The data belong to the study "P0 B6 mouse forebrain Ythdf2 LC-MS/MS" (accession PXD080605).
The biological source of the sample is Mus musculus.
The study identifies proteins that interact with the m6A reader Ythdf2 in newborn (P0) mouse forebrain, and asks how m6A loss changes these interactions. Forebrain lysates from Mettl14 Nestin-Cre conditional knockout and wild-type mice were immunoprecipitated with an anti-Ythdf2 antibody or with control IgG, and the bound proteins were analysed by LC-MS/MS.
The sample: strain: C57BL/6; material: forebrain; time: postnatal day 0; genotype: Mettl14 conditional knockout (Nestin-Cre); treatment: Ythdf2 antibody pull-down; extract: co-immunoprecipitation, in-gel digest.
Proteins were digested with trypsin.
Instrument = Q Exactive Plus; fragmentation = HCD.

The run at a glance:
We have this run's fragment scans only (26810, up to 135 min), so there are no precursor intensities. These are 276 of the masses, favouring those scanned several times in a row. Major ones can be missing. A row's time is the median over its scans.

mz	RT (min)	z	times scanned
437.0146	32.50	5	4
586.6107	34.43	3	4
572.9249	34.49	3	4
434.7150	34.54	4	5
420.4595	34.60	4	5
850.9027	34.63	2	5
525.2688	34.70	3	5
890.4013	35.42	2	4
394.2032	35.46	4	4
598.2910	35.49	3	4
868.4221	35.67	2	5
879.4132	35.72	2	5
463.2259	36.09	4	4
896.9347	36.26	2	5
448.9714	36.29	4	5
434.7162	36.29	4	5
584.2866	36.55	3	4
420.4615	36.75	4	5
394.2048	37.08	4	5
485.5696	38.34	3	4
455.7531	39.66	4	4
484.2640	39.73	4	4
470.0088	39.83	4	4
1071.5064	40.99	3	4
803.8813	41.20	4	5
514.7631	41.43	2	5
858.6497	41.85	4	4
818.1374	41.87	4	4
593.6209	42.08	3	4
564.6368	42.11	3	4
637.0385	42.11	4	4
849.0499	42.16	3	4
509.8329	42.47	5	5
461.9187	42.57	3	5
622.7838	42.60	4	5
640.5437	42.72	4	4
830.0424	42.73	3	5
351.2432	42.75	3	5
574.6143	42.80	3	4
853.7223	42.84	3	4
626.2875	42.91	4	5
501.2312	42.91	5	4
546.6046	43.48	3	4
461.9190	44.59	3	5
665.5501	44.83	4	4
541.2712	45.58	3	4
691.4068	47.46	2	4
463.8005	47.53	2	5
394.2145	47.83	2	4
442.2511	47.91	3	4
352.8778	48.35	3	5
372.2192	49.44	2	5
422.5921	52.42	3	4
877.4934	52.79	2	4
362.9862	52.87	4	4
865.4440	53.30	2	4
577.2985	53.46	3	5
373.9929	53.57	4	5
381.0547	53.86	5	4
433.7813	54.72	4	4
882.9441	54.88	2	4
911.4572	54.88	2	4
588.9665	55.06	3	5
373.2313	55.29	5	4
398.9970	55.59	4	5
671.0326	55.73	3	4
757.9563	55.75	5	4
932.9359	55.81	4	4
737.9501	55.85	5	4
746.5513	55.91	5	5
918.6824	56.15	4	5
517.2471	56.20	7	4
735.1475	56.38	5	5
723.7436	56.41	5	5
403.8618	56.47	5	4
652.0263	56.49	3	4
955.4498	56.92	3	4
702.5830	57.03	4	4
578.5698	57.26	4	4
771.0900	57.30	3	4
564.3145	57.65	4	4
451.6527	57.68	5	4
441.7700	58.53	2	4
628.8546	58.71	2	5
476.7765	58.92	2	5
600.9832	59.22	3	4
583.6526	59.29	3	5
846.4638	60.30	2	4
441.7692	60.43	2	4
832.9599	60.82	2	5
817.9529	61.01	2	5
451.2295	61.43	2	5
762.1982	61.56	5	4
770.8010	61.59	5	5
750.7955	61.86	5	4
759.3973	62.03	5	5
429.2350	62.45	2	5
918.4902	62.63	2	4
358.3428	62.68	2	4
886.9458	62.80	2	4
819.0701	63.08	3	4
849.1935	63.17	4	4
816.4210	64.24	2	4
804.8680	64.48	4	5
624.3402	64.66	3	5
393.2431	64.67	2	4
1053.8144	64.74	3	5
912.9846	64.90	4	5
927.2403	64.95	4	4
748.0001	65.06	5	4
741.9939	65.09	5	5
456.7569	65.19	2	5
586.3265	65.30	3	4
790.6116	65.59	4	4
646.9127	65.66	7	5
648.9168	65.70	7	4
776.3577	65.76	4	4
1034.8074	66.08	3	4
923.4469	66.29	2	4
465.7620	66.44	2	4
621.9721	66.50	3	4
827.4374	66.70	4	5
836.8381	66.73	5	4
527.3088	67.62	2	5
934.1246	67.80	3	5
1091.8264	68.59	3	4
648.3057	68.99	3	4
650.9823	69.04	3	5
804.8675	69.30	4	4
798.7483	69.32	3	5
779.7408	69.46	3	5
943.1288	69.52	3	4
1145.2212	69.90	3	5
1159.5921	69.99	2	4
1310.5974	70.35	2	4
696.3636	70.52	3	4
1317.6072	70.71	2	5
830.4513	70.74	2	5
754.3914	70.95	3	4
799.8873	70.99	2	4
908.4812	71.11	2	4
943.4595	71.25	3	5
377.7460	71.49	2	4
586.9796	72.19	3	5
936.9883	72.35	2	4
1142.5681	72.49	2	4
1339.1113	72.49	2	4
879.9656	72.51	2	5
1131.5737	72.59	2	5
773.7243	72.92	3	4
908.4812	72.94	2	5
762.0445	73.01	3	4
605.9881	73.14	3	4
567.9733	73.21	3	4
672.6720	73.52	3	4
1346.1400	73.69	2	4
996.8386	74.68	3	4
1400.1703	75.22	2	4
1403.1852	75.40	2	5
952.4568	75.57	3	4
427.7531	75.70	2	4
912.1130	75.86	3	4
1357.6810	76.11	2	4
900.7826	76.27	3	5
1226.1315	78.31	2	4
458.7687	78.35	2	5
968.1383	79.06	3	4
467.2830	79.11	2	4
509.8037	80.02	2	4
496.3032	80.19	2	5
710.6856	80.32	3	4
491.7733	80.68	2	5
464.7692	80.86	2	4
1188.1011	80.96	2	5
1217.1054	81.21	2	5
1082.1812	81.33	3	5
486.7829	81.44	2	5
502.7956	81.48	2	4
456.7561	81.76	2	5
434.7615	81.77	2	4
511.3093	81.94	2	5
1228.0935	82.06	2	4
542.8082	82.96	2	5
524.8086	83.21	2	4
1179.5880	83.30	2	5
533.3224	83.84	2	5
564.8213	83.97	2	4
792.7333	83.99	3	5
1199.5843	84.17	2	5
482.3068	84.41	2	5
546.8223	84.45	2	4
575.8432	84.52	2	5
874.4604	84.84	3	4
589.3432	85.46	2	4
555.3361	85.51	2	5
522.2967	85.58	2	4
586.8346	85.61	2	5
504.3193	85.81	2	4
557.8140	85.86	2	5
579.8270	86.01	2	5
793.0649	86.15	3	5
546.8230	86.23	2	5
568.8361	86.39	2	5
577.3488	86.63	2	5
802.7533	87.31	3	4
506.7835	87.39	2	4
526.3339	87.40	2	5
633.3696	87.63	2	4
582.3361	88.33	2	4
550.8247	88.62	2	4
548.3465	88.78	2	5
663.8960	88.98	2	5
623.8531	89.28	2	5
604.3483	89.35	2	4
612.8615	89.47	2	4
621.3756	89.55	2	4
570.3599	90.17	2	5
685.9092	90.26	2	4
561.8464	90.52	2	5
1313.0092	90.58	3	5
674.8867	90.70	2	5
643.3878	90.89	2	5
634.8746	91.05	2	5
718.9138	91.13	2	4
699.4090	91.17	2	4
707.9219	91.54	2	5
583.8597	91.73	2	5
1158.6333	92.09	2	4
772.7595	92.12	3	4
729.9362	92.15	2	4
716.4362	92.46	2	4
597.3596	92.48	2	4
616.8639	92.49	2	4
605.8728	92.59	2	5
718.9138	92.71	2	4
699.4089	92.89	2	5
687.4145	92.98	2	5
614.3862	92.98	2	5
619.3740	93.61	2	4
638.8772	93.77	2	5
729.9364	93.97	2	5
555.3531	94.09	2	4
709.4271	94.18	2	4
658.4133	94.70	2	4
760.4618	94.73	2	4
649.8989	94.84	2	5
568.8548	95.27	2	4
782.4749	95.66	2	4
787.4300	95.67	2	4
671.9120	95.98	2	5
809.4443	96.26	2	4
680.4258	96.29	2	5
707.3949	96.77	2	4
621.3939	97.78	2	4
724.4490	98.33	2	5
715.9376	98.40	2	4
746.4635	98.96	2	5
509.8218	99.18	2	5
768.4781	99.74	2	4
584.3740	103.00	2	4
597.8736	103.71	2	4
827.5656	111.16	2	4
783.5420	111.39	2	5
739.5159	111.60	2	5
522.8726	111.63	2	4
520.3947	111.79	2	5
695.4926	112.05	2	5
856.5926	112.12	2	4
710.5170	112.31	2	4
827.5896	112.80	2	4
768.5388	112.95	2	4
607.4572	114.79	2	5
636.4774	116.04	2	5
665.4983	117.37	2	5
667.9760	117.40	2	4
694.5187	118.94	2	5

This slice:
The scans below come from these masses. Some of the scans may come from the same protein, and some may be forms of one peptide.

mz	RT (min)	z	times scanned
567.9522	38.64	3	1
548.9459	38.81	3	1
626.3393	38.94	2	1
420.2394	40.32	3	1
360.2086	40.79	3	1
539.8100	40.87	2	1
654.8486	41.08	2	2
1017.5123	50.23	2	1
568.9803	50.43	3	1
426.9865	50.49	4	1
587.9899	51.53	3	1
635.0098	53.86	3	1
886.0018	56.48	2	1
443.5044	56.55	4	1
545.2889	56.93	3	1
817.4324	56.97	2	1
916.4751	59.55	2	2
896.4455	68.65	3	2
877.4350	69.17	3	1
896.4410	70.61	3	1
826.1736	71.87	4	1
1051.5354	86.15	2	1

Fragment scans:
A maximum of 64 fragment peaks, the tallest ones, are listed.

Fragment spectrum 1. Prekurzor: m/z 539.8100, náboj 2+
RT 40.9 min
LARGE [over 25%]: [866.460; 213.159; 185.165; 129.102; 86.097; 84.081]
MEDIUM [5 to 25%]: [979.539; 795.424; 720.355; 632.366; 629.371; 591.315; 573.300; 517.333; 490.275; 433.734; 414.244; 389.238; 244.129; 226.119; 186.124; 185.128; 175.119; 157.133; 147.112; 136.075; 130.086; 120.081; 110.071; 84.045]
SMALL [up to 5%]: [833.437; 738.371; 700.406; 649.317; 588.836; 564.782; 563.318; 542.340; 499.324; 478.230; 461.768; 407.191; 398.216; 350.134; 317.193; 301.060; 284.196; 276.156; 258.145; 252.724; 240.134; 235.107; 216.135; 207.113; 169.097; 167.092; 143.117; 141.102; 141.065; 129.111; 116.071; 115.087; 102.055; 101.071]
Identified fragments: 84.045 = immonium E-H2O | 84.081 = immonium K-NH3 | 86.097 = immonium L/I | 102.055 = immonium E | 129.102 = y1-H2O | 130.086 = y1-NH3 | 136.075 = immonium Y | 147.112 = y1 | 157.133 = int LA-CO | 185.128 = int LA | 185.165 = a2 | 207.113 = int AY-CO | 213.159 = b2 | 216.135 = int DK-CO | 235.107 = int AY | 244.129 = int DK | 258.145 = y2-H2O | 276.156 = y2 | 284.196 = b3 | 350.134 = int AYD | 389.238 = y3 | 398.216 = y6(2+) | 407.191 = int YDK | 433.734 = y7(2+) | 478.230 = int AYDK | 490.275 = y8(2+) | 499.324 = y4-H2O | 517.333 = y4 | 632.366 = y5 | 795.424 = y6 | 866.460 = y7 | 979.539 = y8
Hits:
1) VLAYDKLEK	0.99
Likely also present: STGKGIVEFASKPAAR (3+), giving 175.119 = y1 | 317.193 = y3 | 414.244 = y4 | 542.340 = y5 | 629.371 = y6 | 700.406 = y7

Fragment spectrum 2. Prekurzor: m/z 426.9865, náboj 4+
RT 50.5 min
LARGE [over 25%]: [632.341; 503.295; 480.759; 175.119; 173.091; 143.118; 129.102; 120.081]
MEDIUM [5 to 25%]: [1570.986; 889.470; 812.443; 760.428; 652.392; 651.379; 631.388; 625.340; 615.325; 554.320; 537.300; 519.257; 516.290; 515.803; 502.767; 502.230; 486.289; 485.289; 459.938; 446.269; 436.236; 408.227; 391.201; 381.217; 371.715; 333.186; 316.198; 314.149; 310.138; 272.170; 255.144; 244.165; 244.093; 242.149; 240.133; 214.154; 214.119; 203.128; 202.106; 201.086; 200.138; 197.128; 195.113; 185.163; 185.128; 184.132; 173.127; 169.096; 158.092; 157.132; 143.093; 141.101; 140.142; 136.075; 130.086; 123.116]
Identified fragments: 120.081 = immonium F | 157.132 = int LA-CO | 158.092 = y1-NH3 | 173.091 = int AE-CO | 175.119 = y1 | 185.128 = int LA | 201.086 = int AE | 214.154 = int QL-CO | 242.149 = int QL | 244.093 = int DQ | 316.198 = y6(2+) | 333.186 = y3 | 371.715 = y7-H2O(2+) | 391.201 = b3 | 436.236 = y8-H2O(2+) | 446.269 = y4 | 480.759 = y9(2+) | 485.289 = y5-H2O | 502.230 = b4-NH3 | 503.295 = y5 | 519.257 = b4 | 537.300 = y10(2+) | 631.388 = y6 | 632.341 = b5 | 760.428 = y7 | 889.470 = y8
Hits:
1) KFDQLLAEEKGISAR	0.99

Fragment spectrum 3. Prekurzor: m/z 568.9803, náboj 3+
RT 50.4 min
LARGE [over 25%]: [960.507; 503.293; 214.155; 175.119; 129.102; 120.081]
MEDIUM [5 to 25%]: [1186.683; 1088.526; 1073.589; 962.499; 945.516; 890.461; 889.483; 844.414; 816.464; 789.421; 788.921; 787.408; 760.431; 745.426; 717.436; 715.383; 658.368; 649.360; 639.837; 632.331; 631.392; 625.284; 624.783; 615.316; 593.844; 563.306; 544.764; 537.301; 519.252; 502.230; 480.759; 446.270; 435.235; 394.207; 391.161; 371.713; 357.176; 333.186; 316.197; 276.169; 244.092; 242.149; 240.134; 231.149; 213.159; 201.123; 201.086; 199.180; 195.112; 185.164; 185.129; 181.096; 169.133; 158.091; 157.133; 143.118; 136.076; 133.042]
The same neutral mass as scan 2, in a different charge state and at about the same time. Shared peaks include scan 2's y4, y5, y6, y6(2+), y7, y8, y9(2+) and y10(2+).
Identified fragments: 120.081 = immonium F | 157.133 = int LA-CO | 158.091 = y1-NH3 | 175.119 = y1 | 185.129 = int LA | 201.086 = int AE | 201.123 = int IS | 214.155 = int QL-CO | 242.149 = int QL | 244.092 = int DQ | 276.169 = b2 | 316.197 = y6(2+) | 333.186 = y3 | 357.176 = int DQL | 371.713 = y7-H2O(2+) | 391.161 = int FDQ | 446.270 = y4 | 480.759 = y9(2+) | 502.230 = b4-NH3 | 503.293 = y5 | 519.252 = b4 | 537.301 = y10(2+) | 563.306 = p-NH3(3+) | 593.844 = y11(2+) | 615.316 = b5-NH3 | 631.392 = y6 | 632.331 = b5 | 649.360 = y12-NH3(2+) | 715.383 = y13(2+) | 745.426 = b6 | 760.431 = y7 | 788.921 = y14(2+) | 789.421 = y14(2+) isotope | 816.464 = b7 | 889.483 = y8 | 945.516 = b8 | 960.507 = y9 | 1073.589 = y10 | 1186.683 = y11
Hits:
1) KFDQLLAEEKGISAR	0.99

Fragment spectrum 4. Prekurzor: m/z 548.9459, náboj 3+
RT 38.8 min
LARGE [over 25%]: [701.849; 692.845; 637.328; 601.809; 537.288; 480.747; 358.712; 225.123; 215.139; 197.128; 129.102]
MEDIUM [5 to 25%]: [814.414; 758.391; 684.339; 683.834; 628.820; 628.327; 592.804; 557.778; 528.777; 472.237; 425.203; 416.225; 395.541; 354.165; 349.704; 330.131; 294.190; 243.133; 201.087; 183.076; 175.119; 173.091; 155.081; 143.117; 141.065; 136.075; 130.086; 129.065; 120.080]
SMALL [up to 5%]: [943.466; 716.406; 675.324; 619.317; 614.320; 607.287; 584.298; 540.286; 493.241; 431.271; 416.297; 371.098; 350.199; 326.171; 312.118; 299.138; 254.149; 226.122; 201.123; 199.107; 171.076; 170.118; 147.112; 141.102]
Identified fragments: 173.091 = int EA-CO | 175.119 = y1 | 183.076 = int EA-H2O | 201.087 = int EA | 215.139 = a2 | 225.123 = b2-H2O | 243.133 = b2 | 294.190 = y4(2+) | 312.118 = int EAE-H2O | 330.131 = int EAE | 349.704 = y5-H2O(2+) | 350.199 = y5-NH3(2+) | 354.165 = b3-H2O | 358.712 = y5(2+) | 416.225 = y6(2+) | 425.203 = b4-H2O | 431.271 = y3 | 472.237 = y7-NH3(2+) | 480.747 = y7(2+) | 528.777 = y8-NH3(2+) | 537.288 = y8(2+) | 592.804 = y9-H2O(2+) | 601.809 = y9(2+) | 628.327 = y10-H2O(2+) | 628.820 = y10-NH3(2+) | 637.328 = y10(2+) | 692.845 = y11-H2O(2+) | 701.849 = y11(2+) | 758.391 = y12(2+) | 814.414 = y6-NH3 | 943.466 = y7-NH3
Hits:
1) ELEAELEDERKQR	0.99

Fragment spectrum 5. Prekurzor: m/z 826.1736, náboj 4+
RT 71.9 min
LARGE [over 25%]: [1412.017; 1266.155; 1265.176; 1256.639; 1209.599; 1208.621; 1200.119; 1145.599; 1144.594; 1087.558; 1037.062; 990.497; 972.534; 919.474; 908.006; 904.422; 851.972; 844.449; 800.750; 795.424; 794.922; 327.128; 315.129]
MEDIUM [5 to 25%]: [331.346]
Identified fragments: 315.129 = b4 | 794.922 = y13(2+) | 795.424 = y13(2+) isotope | 908.006 = y15(2+) | 972.534 = y16(2+) | 1144.594 = y19(2+) | 1200.119 = y20-NH3(2+) | 1208.621 = y20(2+) | 1265.176 = y21(2+)
Hits:
1) DAAGLESQLQDTQELLQEETRQKLNLSSR isolated at M+1	0.90

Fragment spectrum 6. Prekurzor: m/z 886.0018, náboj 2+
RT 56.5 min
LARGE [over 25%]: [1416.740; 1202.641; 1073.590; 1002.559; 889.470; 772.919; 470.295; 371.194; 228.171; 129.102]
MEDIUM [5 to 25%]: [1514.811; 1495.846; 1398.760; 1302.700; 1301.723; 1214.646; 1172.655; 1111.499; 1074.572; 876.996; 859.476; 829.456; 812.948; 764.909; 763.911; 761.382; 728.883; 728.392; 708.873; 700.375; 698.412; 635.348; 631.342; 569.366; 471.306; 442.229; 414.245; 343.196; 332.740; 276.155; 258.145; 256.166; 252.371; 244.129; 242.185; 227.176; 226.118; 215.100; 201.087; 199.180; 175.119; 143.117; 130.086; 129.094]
Identified fragments: 129.102 = y1-H2O | 130.086 = y1-NH3 | 199.180 = a2 | 201.087 = int EA | 227.176 = b2 | 242.185 = int LK | 244.129 = int KD | 258.145 = y2-H2O | 276.155 = y2 | 343.196 = int KDV | 470.295 = b4 | 569.366 = b5 | 698.412 = b6 | 708.873 = y12(2+) | 763.911 = y13-H2O(2+) | 772.919 = y13(2+) | 812.948 = b14(2+) | 829.456 = y14(2+) | 876.996 = p-H2O(2+) | 889.470 = y7 | 1002.559 = y8 | 1073.590 = y9 | 1202.641 = y10 | 1301.723 = y11 | 1416.740 = y12 | 1495.846 = b13
Hits:
1) LLKDVEALSQRLEEK	0.99

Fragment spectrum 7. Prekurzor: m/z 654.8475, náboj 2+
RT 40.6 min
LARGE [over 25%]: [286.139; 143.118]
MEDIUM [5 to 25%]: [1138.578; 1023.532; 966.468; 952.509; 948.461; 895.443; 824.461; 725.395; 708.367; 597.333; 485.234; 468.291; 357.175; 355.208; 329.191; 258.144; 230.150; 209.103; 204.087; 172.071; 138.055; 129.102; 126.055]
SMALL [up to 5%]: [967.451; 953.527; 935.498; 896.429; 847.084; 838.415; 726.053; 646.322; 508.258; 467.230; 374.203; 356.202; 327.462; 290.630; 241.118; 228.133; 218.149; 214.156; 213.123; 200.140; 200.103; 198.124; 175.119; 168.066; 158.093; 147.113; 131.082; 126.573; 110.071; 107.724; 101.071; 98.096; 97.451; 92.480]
Identified fragments: 101.071 = immonium Q | 110.071 = immonium H | 129.102 = y1-H2O | 143.118 = a1 | 147.113 = y1 | 200.103 = int AQ | 200.140 = y2-H2O | 209.103 = int HA | 218.149 = y2 | 228.133 = int QV | 258.144 = a2 | 286.139 = b2 | 355.208 = y3 | 357.175 = b3 | 468.291 = y4 | 485.234 = b4 | 597.333 = y5 | 708.367 = y6-NH3 | 725.395 = y6 | 824.461 = y7 | 935.498 = y8-NH3 | 952.509 = y8 | 1138.578 = y10
Hits:
1) [+57.0215]-LDAQVQELHAK	0.90

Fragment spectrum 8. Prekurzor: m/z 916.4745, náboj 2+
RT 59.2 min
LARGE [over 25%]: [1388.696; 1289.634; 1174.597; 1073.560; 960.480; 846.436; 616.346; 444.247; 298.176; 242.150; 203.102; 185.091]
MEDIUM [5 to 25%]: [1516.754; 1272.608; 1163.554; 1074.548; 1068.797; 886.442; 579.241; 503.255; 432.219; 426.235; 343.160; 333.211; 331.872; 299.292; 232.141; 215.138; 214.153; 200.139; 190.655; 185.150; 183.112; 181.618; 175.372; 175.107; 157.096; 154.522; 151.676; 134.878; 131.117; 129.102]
Identified fragments: 175.107 = a2 | 185.091 = b2-H2O | 203.102 = b2 | 214.153 = int LQ-CO | 215.138 = int TL | 242.150 = int LQ | 298.176 = b3-H2O | 343.160 = int QVD | 426.235 = b4-H2O | 432.219 = y3 | 444.247 = b4 | 503.255 = y4 | 616.346 = y5 | 846.436 = y7 | 960.480 = y8 | 1073.560 = y9 | 1174.597 = y10 | 1272.608 = y11-NH3 | 1289.634 = y11 | 1388.696 = y12 | 1516.754 = y13
Hits:
1) TTLQVDTLNTELAAE[+57.0215]R	0.30

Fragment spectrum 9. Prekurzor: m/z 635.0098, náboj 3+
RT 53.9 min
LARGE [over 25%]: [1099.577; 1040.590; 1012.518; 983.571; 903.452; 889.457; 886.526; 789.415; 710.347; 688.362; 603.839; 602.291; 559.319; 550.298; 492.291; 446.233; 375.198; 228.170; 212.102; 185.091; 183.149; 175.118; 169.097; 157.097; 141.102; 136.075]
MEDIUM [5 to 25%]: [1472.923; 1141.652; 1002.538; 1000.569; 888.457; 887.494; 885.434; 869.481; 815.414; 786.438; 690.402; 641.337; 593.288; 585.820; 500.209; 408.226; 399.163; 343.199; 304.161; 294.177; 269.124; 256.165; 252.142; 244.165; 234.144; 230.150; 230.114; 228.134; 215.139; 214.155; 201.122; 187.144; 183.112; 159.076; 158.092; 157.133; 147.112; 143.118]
Identified fragments: 157.097 = b3-H2O(2+) | 158.092 = y1-NH3 | 175.118 = y1 | 230.150 = b2 | 256.165 = int LAA | 304.161 = y2 | 343.199 = int TLQ | 375.198 = y3 | 446.233 = y4 | 550.298 = y10-H2O(2+) | 559.319 = y5 | 688.362 = y6 | 786.438 = b7 | 789.415 = y7 | 869.481 = b8-H2O | 885.434 = y8-H2O | 887.494 = b8 | 903.452 = y8 | 1000.569 = b9 | 1099.577 = y10-H2O
Hits:
1) KTTLQVDTLNTELAAER	0.99

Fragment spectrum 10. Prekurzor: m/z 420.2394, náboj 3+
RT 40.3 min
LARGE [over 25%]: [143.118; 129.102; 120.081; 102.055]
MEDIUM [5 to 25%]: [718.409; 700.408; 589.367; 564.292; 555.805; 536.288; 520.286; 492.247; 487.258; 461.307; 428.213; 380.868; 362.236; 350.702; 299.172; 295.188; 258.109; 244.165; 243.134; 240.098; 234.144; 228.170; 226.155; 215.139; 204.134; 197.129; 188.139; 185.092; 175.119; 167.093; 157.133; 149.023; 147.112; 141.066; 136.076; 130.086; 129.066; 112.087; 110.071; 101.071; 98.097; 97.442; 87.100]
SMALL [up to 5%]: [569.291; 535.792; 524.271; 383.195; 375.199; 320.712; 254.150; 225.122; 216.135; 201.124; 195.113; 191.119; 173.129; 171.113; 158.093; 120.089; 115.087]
Identified fragments: 101.071 = immonium Q | 102.055 = immonium E | 129.102 = y1-H2O | 130.086 = y1-NH3 | 143.118 = a1 | 147.112 = y1 | 171.113 = b1 | 216.135 = y2-H2O | 234.144 = y2 | 240.098 = int EGA-H2O | 258.109 = int EGA | 295.188 = y6(2+) | 299.172 = b2 | 350.702 = y7-H2O(2+) | 362.236 = y3 | 428.213 = b3 | 461.307 = y4 | 524.271 = b4-NH3 | 535.792 = y10-H2O(2+) | 536.288 = y10-NH3(2+) | 589.367 = y6 | 700.408 = y7-H2O | 718.409 = y7
Hits:
1) [+57.0215]-LQELEGAVKSK	0.90

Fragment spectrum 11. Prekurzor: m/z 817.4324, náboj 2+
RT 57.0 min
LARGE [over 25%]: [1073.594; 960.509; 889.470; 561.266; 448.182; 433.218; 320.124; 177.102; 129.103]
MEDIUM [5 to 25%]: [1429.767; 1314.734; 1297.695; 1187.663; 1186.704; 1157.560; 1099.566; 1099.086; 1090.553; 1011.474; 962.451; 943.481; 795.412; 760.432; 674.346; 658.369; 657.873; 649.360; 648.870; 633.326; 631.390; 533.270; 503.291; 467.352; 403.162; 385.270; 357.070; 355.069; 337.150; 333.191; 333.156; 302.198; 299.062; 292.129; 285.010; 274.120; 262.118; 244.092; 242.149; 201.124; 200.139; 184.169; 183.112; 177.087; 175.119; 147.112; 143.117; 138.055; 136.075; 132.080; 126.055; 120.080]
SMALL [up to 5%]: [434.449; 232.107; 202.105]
Compared with scan 2, this peptide measures about 71.07 Da lighter. Recurring here: scan 2's y1, y3, y5, y6, y7 and y8. Moved by the same mass: scan 2's b4 to 448.182 (b3 here), b5 to 561.266 (b4 here).
Identified fragments: 120.080 = immonium F | 175.119 = y1 | 177.102 = a1 | 183.112 = int IS-H2O | 201.124 = int IS | 242.149 = int QL | 244.092 = int DQ | 292.129 = a2 | 320.124 = b2 | 333.191 = y3 | 448.182 = b3 | 503.291 = y5 | 533.270 = a4 | 561.266 = b4 | 631.390 = y6 | 648.870 = y12-H2O(2+) | 649.360 = y12-NH3(2+) | 657.873 = y12(2+) | 658.369 = y12(2+) isotope | 674.346 = b5 | 760.432 = y7 | 889.470 = y8 | 943.481 = y9-NH3 | 960.509 = y9 | 1073.594 = y10 | 1297.695 = y12-NH3 | 1314.734 = y12 | 1429.767 = y13
Hits:
1) [+57.0215]-FDQLLAEEKGISAR	0.85

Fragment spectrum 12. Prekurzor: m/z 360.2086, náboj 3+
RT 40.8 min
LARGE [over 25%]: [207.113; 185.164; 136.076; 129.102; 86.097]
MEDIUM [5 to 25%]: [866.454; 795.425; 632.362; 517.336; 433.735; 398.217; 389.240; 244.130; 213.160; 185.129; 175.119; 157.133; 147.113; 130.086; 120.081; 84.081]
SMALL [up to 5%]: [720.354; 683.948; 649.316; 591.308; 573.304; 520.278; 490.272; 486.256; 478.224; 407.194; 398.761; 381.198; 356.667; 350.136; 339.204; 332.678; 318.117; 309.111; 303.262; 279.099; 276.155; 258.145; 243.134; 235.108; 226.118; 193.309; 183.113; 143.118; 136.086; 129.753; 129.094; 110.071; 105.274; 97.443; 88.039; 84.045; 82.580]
The same neutral mass as scan 1, in a different charge state and at about the same time. Shared peaks include scan 1's y3, y4, y5, y6, y6(2+), y7, y7(2+) and y8(2+).
Identified fragments: 84.045 = immonium E-H2O | 84.081 = immonium K-NH3 | 86.097 = immonium L/I | 88.039 = immonium D | 129.102 = y1-H2O | 130.086 = y1-NH3 | 136.076 = immonium Y | 147.113 = y1 | 157.133 = int LA-CO | 185.129 = int LA | 185.164 = a2 | 207.113 = int AY-CO | 213.160 = b2 | 235.108 = int AY | 243.134 = int LE | 244.130 = int DK | 258.145 = y2-H2O | 276.155 = y2 | 279.099 = int YD | 350.136 = int AYD | 389.240 = y3 | 398.217 = y6(2+) | 407.194 = int YDK | 433.735 = y7(2+) | 486.256 = int DKLE | 490.272 = y8(2+) | 517.336 = y4 | 520.278 = int YDKL | 632.362 = y5 | 795.425 = y6 | 866.454 = y7
Hits:
1) VLAYDKLEK	0.99

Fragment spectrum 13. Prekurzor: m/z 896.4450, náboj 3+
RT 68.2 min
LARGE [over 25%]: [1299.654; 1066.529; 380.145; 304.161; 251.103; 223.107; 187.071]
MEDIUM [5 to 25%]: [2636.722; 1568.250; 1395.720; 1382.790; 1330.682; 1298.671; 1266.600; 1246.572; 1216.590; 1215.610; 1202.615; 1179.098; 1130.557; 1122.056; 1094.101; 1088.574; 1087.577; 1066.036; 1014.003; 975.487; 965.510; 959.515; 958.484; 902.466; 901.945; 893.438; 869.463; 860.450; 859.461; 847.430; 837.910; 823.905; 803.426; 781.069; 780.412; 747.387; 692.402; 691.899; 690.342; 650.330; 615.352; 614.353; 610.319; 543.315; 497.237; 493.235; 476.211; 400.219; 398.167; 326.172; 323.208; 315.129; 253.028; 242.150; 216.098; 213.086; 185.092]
Identified fragments: 187.071 = b2 | 242.150 = int AGL | 315.129 = b4 | 780.412 = y12(2+) | 837.910 = y13(2+) | 847.430 = y6 | 893.438 = y14-NH3(2+) | 901.945 = y14(2+) | 958.484 = y15(2+) | 975.487 = y7 | 1014.003 = y16-NH3(2+) | 1066.036 = y17(2+) | 1066.529 = y17(2+) isotope | 1088.574 = y8 | 1122.056 = y18-NH3(2+) | 1130.557 = y18(2+) | 1215.610 = y20(2+) | 1330.682 = y10
Hits:
1) DAAGLESQLQDTQELLQE[+57.0215]ETRQK	0.35
2) DAAGLESQLQDTQELLQEE[+57.0215]TRQK	0.35
Same sequence; the site is what is uncertain.

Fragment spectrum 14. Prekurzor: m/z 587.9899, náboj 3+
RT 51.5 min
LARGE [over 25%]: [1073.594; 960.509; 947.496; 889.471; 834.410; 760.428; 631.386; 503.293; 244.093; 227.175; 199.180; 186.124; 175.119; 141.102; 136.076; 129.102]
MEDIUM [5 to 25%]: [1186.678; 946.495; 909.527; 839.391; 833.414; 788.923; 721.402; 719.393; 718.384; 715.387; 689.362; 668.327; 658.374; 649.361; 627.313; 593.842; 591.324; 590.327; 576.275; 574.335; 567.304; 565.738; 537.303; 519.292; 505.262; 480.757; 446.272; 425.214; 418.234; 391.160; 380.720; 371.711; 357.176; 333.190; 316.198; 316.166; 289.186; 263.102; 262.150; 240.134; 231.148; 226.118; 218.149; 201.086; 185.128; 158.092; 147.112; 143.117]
Against scan 3, this peptide measures about 57.03 Da heavier. The peaks in common include scan 3's y8, y9, y9(2+), y10, y10(2+), y11, y11(2+) and y14(2+). Shifted by that mass: scan 3's b2 to 333.190, b4 to 576.275, b5 to 689.362.
Identified fragments: 158.092 = y1-NH3 | 175.119 = y1 | 185.128 = int LA | 186.124 = b1 | 199.180 = int LL-CO | 201.086 = int AE | 227.175 = int LL | 244.093 = int DQ | 263.102 = int FD | 316.166 = b2-NH3 | 316.198 = y6(2+) | 333.190 = b2 | 357.176 = int DQL | 371.711 = y7-H2O(2+) | 380.720 = y7(2+) | 391.160 = int FDQ | 446.272 = y4 | 480.757 = y9(2+) | 503.293 = y5 | 537.303 = y10(2+) | 576.275 = b4 | 593.842 = y11(2+) | 631.386 = y6 | 649.361 = y12-NH3(2+) | 689.362 = b5 | 715.387 = b12(2+) | 760.428 = y7 | 788.923 = y14(2+) | 889.471 = y8 | 960.509 = y9 | 1073.594 = y10 | 1186.678 = y11
Hits:
1) [+57.0215]-KFDQLLAEEKGISAR	0.75
2) K[+57.0215]FDQLLAEEKGISAR	0.10
Same sequence; the site is what is uncertain.

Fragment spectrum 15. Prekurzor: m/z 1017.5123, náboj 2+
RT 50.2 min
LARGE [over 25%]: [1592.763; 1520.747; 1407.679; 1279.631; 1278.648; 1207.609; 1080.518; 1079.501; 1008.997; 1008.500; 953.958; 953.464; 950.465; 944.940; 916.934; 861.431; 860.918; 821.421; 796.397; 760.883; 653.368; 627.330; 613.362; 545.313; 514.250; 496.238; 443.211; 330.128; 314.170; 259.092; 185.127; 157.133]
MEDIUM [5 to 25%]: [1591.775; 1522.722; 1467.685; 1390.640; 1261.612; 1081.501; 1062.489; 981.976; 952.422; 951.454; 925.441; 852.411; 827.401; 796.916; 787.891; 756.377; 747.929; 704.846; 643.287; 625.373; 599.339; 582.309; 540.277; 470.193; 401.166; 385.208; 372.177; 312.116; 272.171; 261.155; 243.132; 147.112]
Identified fragments: 147.112 = y1 | 157.133 = a2 | 185.127 = b2 | 243.132 = int LE | 259.092 = int EE | 261.155 = y2 | 312.116 = int EEA-H2O | 314.170 = b3 | 330.128 = int EEA | 372.177 = int LEE | 385.208 = int ALEA | 443.211 = b4 | 496.238 = b5-H2O | 514.250 = b5 | 545.313 = y4 | 599.339 = a6 | 627.330 = b6 | 756.377 = b7 | 760.883 = y12(2+) | 787.891 = y13-NH3(2+) | 796.397 = y13(2+) | 821.421 = y6 | 827.401 = b8 | 852.411 = y14-NH3(2+) | 860.918 = y14(2+) | 916.934 = y15-NH3(2+) | 925.441 = y15(2+) | 950.465 = y7 | 981.976 = y16(2+) | 1008.500 = p-H2O(2+) | 1008.997 = p-NH3(2+) | 1062.489 = y8-NH3 | 1079.501 = y8 | 1207.609 = y9 | 1261.612 = y10-NH3 | 1278.648 = y10 | 1390.640 = y11-NH3 | 1407.679 = y11 | 1520.747 = y12 | 1591.775 = y13
Hits:
1) ALEEALEAKEEFERQNK	0.99

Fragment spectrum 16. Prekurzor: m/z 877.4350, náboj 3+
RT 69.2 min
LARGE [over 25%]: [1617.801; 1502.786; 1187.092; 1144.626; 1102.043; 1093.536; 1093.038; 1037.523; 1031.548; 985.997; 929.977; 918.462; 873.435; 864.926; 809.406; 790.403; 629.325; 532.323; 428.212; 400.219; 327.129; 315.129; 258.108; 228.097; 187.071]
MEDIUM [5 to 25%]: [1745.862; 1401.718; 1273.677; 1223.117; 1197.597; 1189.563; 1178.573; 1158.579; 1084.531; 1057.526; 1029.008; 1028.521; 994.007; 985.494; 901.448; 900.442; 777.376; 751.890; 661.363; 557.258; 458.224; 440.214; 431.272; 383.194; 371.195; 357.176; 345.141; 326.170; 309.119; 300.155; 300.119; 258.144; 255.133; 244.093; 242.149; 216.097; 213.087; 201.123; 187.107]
Identified fragments: 187.071 = b2 | 216.097 = int SQ | 242.149 = int QL | 244.093 = int QD | 258.108 = b3 | 258.144 = y2-NH3 | 300.155 = int GLE | 315.129 = b4 | 327.129 = int ESQ-H2O | 345.141 = int ESQ | 357.176 = int LQD | 371.195 = int QEL | 400.219 = a5 | 428.212 = b5 | 431.272 = y3 | 458.224 = int LESQ | 532.323 = y4 | 557.258 = b6 | 661.363 = y5 | 751.890 = y12(2+) | 790.403 = y6 | 809.406 = y13(2+) | 864.926 = y14-NH3(2+) | 873.435 = y14(2+) | 900.442 = y7-H2O | 901.448 = y7-NH3 | 918.462 = y7 | 929.977 = y15(2+) | 985.494 = y16-NH3(2+) | 985.997 = y16-NH3(2+) isotope | 994.007 = y16(2+) | 1028.521 = y17-H2O(2+) | 1029.008 = y17-NH3(2+) | 1031.548 = y8 | 1037.523 = y17(2+) | 1093.038 = y18-H2O(2+) | 1093.536 = y18-NH3(2+) | 1102.043 = y18(2+) | 1144.626 = y9 | 1158.579 = y19(2+) | 1178.573 = b21(2+) | 1187.092 = y20(2+) | 1273.677 = y10 | 1401.718 = y11 | 1502.786 = y12 | 1617.801 = y13 | 1745.862 = y14
Hits:
1) DAAGLESQLQDTQELLQEETRQK	0.99

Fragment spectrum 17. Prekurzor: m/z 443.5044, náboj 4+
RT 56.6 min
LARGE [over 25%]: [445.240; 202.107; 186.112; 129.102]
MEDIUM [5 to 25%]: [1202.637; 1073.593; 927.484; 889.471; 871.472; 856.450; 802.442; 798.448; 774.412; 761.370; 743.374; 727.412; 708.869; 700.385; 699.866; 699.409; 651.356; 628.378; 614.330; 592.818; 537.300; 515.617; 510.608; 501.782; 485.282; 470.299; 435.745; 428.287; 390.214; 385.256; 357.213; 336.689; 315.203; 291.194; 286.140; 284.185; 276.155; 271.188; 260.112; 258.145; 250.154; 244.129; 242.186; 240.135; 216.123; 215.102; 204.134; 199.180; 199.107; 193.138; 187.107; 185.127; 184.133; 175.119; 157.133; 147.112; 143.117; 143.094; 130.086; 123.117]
Same neutral mass as scan 6, at another charge and at about the same time. Recurring here: scan 6's b4, y2, y7, y9, y10 and y12(2+).
Identified fragments: 129.102 = y1-H2O | 130.086 = y1-NH3 | 147.112 = y1 | 199.180 = a2 | 258.145 = y2-H2O | 276.155 = y2 | 357.213 = int LKD | 445.240 = y7(2+) | 470.299 = b4 | 485.282 = b9(2+) | 501.782 = y8(2+) | 515.617 = y13(3+) | 537.300 = y9(2+) | 592.818 = y10-H2O(2+) | 651.356 = y11(2+) | 699.866 = y12-H2O(2+) | 708.869 = y12(2+) | 802.442 = y6 | 889.471 = y7 | 1073.593 = y9 | 1202.637 = y10
Hits:
1) LLKDVEALSQRLEEK	0.99

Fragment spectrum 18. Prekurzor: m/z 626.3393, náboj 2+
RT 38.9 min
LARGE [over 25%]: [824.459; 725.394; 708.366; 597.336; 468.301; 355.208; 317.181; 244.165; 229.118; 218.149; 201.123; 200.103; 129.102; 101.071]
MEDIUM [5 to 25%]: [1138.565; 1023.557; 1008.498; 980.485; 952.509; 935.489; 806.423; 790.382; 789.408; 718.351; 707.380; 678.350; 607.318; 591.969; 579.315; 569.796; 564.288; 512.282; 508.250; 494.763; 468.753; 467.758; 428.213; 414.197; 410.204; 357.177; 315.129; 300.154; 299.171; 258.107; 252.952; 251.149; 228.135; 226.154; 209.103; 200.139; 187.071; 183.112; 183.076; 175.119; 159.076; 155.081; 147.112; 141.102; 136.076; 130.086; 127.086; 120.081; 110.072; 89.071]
Compared with scan 7, this peptide measures about 57.02 Da lighter. The peaks in common include scan 7's y1, y2, y3, y5, y6, y7 and y8. Moved by the same mass: scan 7's b2 to 229.118, b3 to 300.154, b4 to 428.213.
Identified fragments: 101.071 = immonium Q | 110.072 = immonium H | 129.102 = y1-H2O | 130.086 = y1-NH3 | 147.112 = y1 | 159.076 = int DA-CO | 187.071 = int DA | 200.103 = int AQ | 200.139 = y2-H2O | 201.123 = a2 | 209.103 = int HA | 218.149 = y2 | 228.135 = int QV | 229.118 = b2 | 251.149 = int LH | 258.107 = int QE | 299.171 = y5(2+) | 300.154 = b3 | 315.129 = int DAQ | 355.208 = y3 | 357.177 = int VQE | 410.204 = b4-H2O | 414.197 = int DAQV | 428.213 = b4 | 467.758 = y8-H2O(2+) | 508.250 = int QELH | 512.282 = y9(2+) | 569.796 = y10(2+) | 597.336 = y5 | 707.380 = y6-H2O | 708.366 = y6-NH3 | 725.394 = y6 | 824.459 = y7 | 935.489 = y8-NH3 | 952.509 = y8 | 1023.557 = y9
Hits:
1) LDAQVQELHAK	0.99

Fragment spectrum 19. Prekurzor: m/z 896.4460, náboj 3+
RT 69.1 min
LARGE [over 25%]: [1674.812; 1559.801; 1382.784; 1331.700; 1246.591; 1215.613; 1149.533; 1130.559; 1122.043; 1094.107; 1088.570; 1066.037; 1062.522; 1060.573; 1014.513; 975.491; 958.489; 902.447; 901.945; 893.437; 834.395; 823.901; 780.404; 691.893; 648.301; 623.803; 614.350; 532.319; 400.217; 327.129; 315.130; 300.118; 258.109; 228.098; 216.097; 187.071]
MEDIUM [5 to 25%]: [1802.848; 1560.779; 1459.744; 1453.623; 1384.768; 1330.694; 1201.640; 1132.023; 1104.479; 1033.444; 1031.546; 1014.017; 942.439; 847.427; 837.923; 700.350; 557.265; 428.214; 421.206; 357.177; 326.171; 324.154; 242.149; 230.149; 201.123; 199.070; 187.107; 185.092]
Identified fragments: 187.071 = b2 | 216.097 = int SQ | 242.149 = int QL | 258.109 = b3 | 315.130 = b4 | 357.177 = int LQD | 400.217 = a5 | 428.214 = b5 | 532.319 = y4 | 780.404 = y12(2+) | 837.923 = y13(2+) | 847.427 = y6 | 893.437 = y14-NH3(2+) | 901.945 = y14(2+) | 902.447 = y14(2+) isotope | 958.489 = y15(2+) | 975.491 = y7 | 1014.017 = y16-NH3(2+) | 1014.513 = y16-NH3(2+) isotope | 1066.037 = y17(2+) | 1088.570 = y8 | 1122.043 = y18-NH3(2+) | 1130.559 = y18(2+) | 1201.640 = y9 | 1215.613 = y20(2+) | 1330.694 = y10 | 1331.700 = y10 isotope | 1559.801 = y12 | 1674.812 = y13
Hits:
1) DAAGLESQLQDTQELLQE[+57.0215]ETRQK	0.35
2) DAAGLESQLQDTQELLQEE[+57.0215]TRQK	0.35
Same sequence; the site is what is uncertain.

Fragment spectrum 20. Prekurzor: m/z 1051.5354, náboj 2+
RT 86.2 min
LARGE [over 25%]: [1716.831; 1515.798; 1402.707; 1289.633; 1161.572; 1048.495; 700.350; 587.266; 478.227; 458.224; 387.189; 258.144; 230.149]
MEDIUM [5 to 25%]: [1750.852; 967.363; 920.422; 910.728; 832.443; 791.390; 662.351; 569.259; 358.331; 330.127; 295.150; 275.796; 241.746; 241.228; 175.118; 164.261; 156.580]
Identified fragments: 175.118 = y1 | 230.149 = a2 | 258.144 = b2 | 330.127 = int EAE | 387.189 = b3 | 458.224 = b4 | 478.227 = y4 | 569.259 = b5-H2O | 587.266 = b5 | 662.351 = y6 | 700.350 = b6 | 791.390 = y7 | 920.422 = y8 | 1048.495 = y9 | 1161.572 = y10 | 1289.633 = y11 | 1402.707 = y12 | 1515.798 = y13
Hits:
1) [+57.0215]-SLEAEILQLQEELASSER	0.70

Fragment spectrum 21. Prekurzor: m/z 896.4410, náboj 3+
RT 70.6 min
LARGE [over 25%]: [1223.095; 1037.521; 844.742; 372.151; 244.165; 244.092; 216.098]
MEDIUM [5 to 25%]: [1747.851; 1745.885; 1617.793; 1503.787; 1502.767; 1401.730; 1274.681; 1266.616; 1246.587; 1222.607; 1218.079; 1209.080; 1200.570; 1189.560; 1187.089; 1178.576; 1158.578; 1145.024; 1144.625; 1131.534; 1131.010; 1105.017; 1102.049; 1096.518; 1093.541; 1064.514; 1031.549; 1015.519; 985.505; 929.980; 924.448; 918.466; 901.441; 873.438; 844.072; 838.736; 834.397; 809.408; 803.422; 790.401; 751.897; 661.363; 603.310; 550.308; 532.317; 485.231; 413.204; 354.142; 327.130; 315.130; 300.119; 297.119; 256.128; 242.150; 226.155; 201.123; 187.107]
Compared with scan 16, this peptide measures about 57.02 Da heavier. Recurring here: that scan's y13(2+), y14, y14(2+), y15(2+), y17(2+), y18(2+), y19(2+) and y20(2+). Shifted by that mass: that scan's b2 to 244.092, b3 to 315.130, b4 to 372.151, b5 to 485.231.
Identified fragments: 216.098 = a2 | 242.150 = int QL | 244.092 = b2 | 297.119 = b3-H2O | 315.130 = b3 | 354.142 = b4-H2O | 372.151 = b4 | 485.231 = b5 | 532.317 = y4 | 661.363 = y5 | 751.897 = y12(2+) | 790.401 = y6 | 809.408 = y13(2+) | 873.438 = y14(2+) | 901.441 = y7-NH3 | 918.466 = y7 | 924.448 = b9-H2O | 929.980 = y15(2+) | 985.505 = y16-NH3(2+) | 1031.549 = y8 | 1037.521 = y17(2+) | 1093.541 = y18-NH3(2+) | 1102.049 = y18(2+) | 1144.625 = y9 | 1158.578 = y19(2+) | 1178.576 = y20-NH3(2+) | 1187.089 = y20(2+) | 1222.607 = y21(2+) | 1401.730 = y11 | 1502.767 = y12 | 1617.793 = y13 | 1745.885 = y14
Hits:
1) [+57.0215]-DAAGLESQLQDTQELLQEETRQK	0.50
2) D[+57.0215]AAGLESQLQDTQELLQEETRQK	0.20
Same sequence; the site is what is uncertain.

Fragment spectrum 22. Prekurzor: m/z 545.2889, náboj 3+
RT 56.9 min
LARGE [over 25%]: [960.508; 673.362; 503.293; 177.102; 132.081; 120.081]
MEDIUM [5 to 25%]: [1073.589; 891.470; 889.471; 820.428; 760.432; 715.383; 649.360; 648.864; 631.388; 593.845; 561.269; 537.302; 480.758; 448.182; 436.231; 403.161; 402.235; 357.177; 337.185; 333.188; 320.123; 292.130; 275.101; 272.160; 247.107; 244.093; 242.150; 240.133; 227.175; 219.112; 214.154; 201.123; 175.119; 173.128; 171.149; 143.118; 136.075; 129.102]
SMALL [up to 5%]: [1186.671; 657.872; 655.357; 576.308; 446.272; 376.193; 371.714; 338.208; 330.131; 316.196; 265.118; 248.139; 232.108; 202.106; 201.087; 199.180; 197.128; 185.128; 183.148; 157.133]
Same neutral mass as scan 11, in a different charge state and at about the same time. Recurring here: that scan's y3, y5, y6, y7, y8, y9, y10 and y12(2+).
Identified fragments: 120.081 = immonium F | 157.133 = int LA-CO | 173.128 = int IS-CO | 175.119 = y1 | 177.102 = a1 | 185.128 = int LA | 199.180 = int LL-CO | 201.087 = int AE | 201.123 = int IS | 214.154 = int QL-CO | 227.175 = int LL | 242.150 = int QL | 244.093 = int DQ | 272.160 = int ISA | 292.130 = a2 | 316.196 = y6(2+) | 320.123 = b2 | 330.131 = int AEE | 333.188 = y3 | 357.177 = int DQL | 371.714 = y7-H2O(2+) | 436.231 = y8-H2O(2+) | 446.272 = y4 | 448.182 = b3 | 480.758 = y9(2+) | 503.293 = y5 | 537.302 = y10(2+) | 561.269 = b4 | 593.845 = y11(2+) | 631.388 = y6 | 648.864 = y12-H2O(2+) | 649.360 = y12-NH3(2+) | 657.872 = y12(2+) | 715.383 = y13(2+) | 760.432 = y7 | 889.471 = y8 | 960.508 = y9 | 1073.589 = y10 | 1186.671 = y11
Hits:
1) [+57.0215]-FDQLLAEEKGISAR	0.80

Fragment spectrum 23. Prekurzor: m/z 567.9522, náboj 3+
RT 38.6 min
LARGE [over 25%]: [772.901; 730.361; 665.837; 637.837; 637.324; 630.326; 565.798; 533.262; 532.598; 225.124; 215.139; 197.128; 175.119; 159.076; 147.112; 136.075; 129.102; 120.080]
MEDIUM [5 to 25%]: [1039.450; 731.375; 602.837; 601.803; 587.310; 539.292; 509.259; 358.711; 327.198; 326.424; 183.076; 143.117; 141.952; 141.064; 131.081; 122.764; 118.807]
Identified fragments: 175.119 = y1 | 215.139 = a2 | 225.124 = b2-H2O | 358.711 = y5(2+) | 509.259 = y7(2+) | 565.798 = y8(2+) | 630.326 = y9(2+) | 665.837 = y10(2+) | 730.361 = y11(2+)
Hits:
1) ELEAELE[+57.0215]DERKQR	0.40
2) ELEAELED[+57.0215]ERKQR	0.30
Same sequence; the site is what is uncertain.

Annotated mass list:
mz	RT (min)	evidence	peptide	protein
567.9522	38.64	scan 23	ELEAELE[+57.0215]DERKQR (only a guess)	Myh10, if the peptide is right
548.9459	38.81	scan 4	ELEAELEDERKQR	Myh10
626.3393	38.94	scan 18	LDAQVQELHAK	Myh10
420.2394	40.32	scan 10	[+57.0215]-LQELEGAVKSK	Myh10
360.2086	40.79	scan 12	VLAYDKLEK	Myh10
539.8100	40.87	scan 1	VLAYDKLEK	Myh10
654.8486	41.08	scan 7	[+57.0215]-LDAQVQELHAK	Myh10
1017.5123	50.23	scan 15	ALEEALEAKEEFERQNK	Myh10
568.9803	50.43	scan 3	KFDQLLAEEKGISAR	Myh10
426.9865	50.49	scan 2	KFDQLLAEEKGISAR	Myh10
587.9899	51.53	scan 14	[+57.0215]-KFDQLLAEEKGISAR (site uncertain)	Myh10
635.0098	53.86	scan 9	KTTLQVDTLNTELAAER	Myh10
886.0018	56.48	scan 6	LLKDVEALSQRLEEK	Myh10
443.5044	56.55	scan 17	LLKDVEALSQRLEEK	Myh10
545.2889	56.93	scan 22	[+57.0215]-FDQLLAEEKGISAR (uncertain)	Myh10, if the peptide is right
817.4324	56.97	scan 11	[+57.0215]-FDQLLAEEKGISAR	Myh10
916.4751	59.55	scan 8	TTLQVDTLNTELAAE[+57.0215]R (only a guess)	Myh10, if the peptide is right
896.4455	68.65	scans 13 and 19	DAAGLESQLQDTQELLQE[+57.0215]ETRQK (only a guess)	Myh10, if the peptide is right
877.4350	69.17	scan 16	DAAGLESQLQDTQELLQEETRQK	Myh10
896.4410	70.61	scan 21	[+57.0215]-DAAGLESQLQDTQELLQEETRQK (uncertain)	Myh10, if the peptide is right
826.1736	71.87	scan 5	DAAGLESQLQDTQELLQEETRQKLNLSSR isolated at M+1	Myh10
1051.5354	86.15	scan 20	[+57.0215]-SLEAEILQLQEELASSER (uncertain)	Myh10, if the peptide is right

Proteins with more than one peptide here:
- Scans 1, 2, 3, 4, 5, 6, 7, 9, 10, 11, 12, 14, 15, 16, 17 and 18: 11 peptides of Myosin-10 (Myh10, Q61879). These scans cover residues 1257-1267, 1309-1337, 1397-1420, 1452-1466, 1491-1507, 1600-1612, 1761-1777 and 1801-1811 of its 1976 residues. Scans 8, 13, 19, 20, 21, 22 and 23 may belong here too.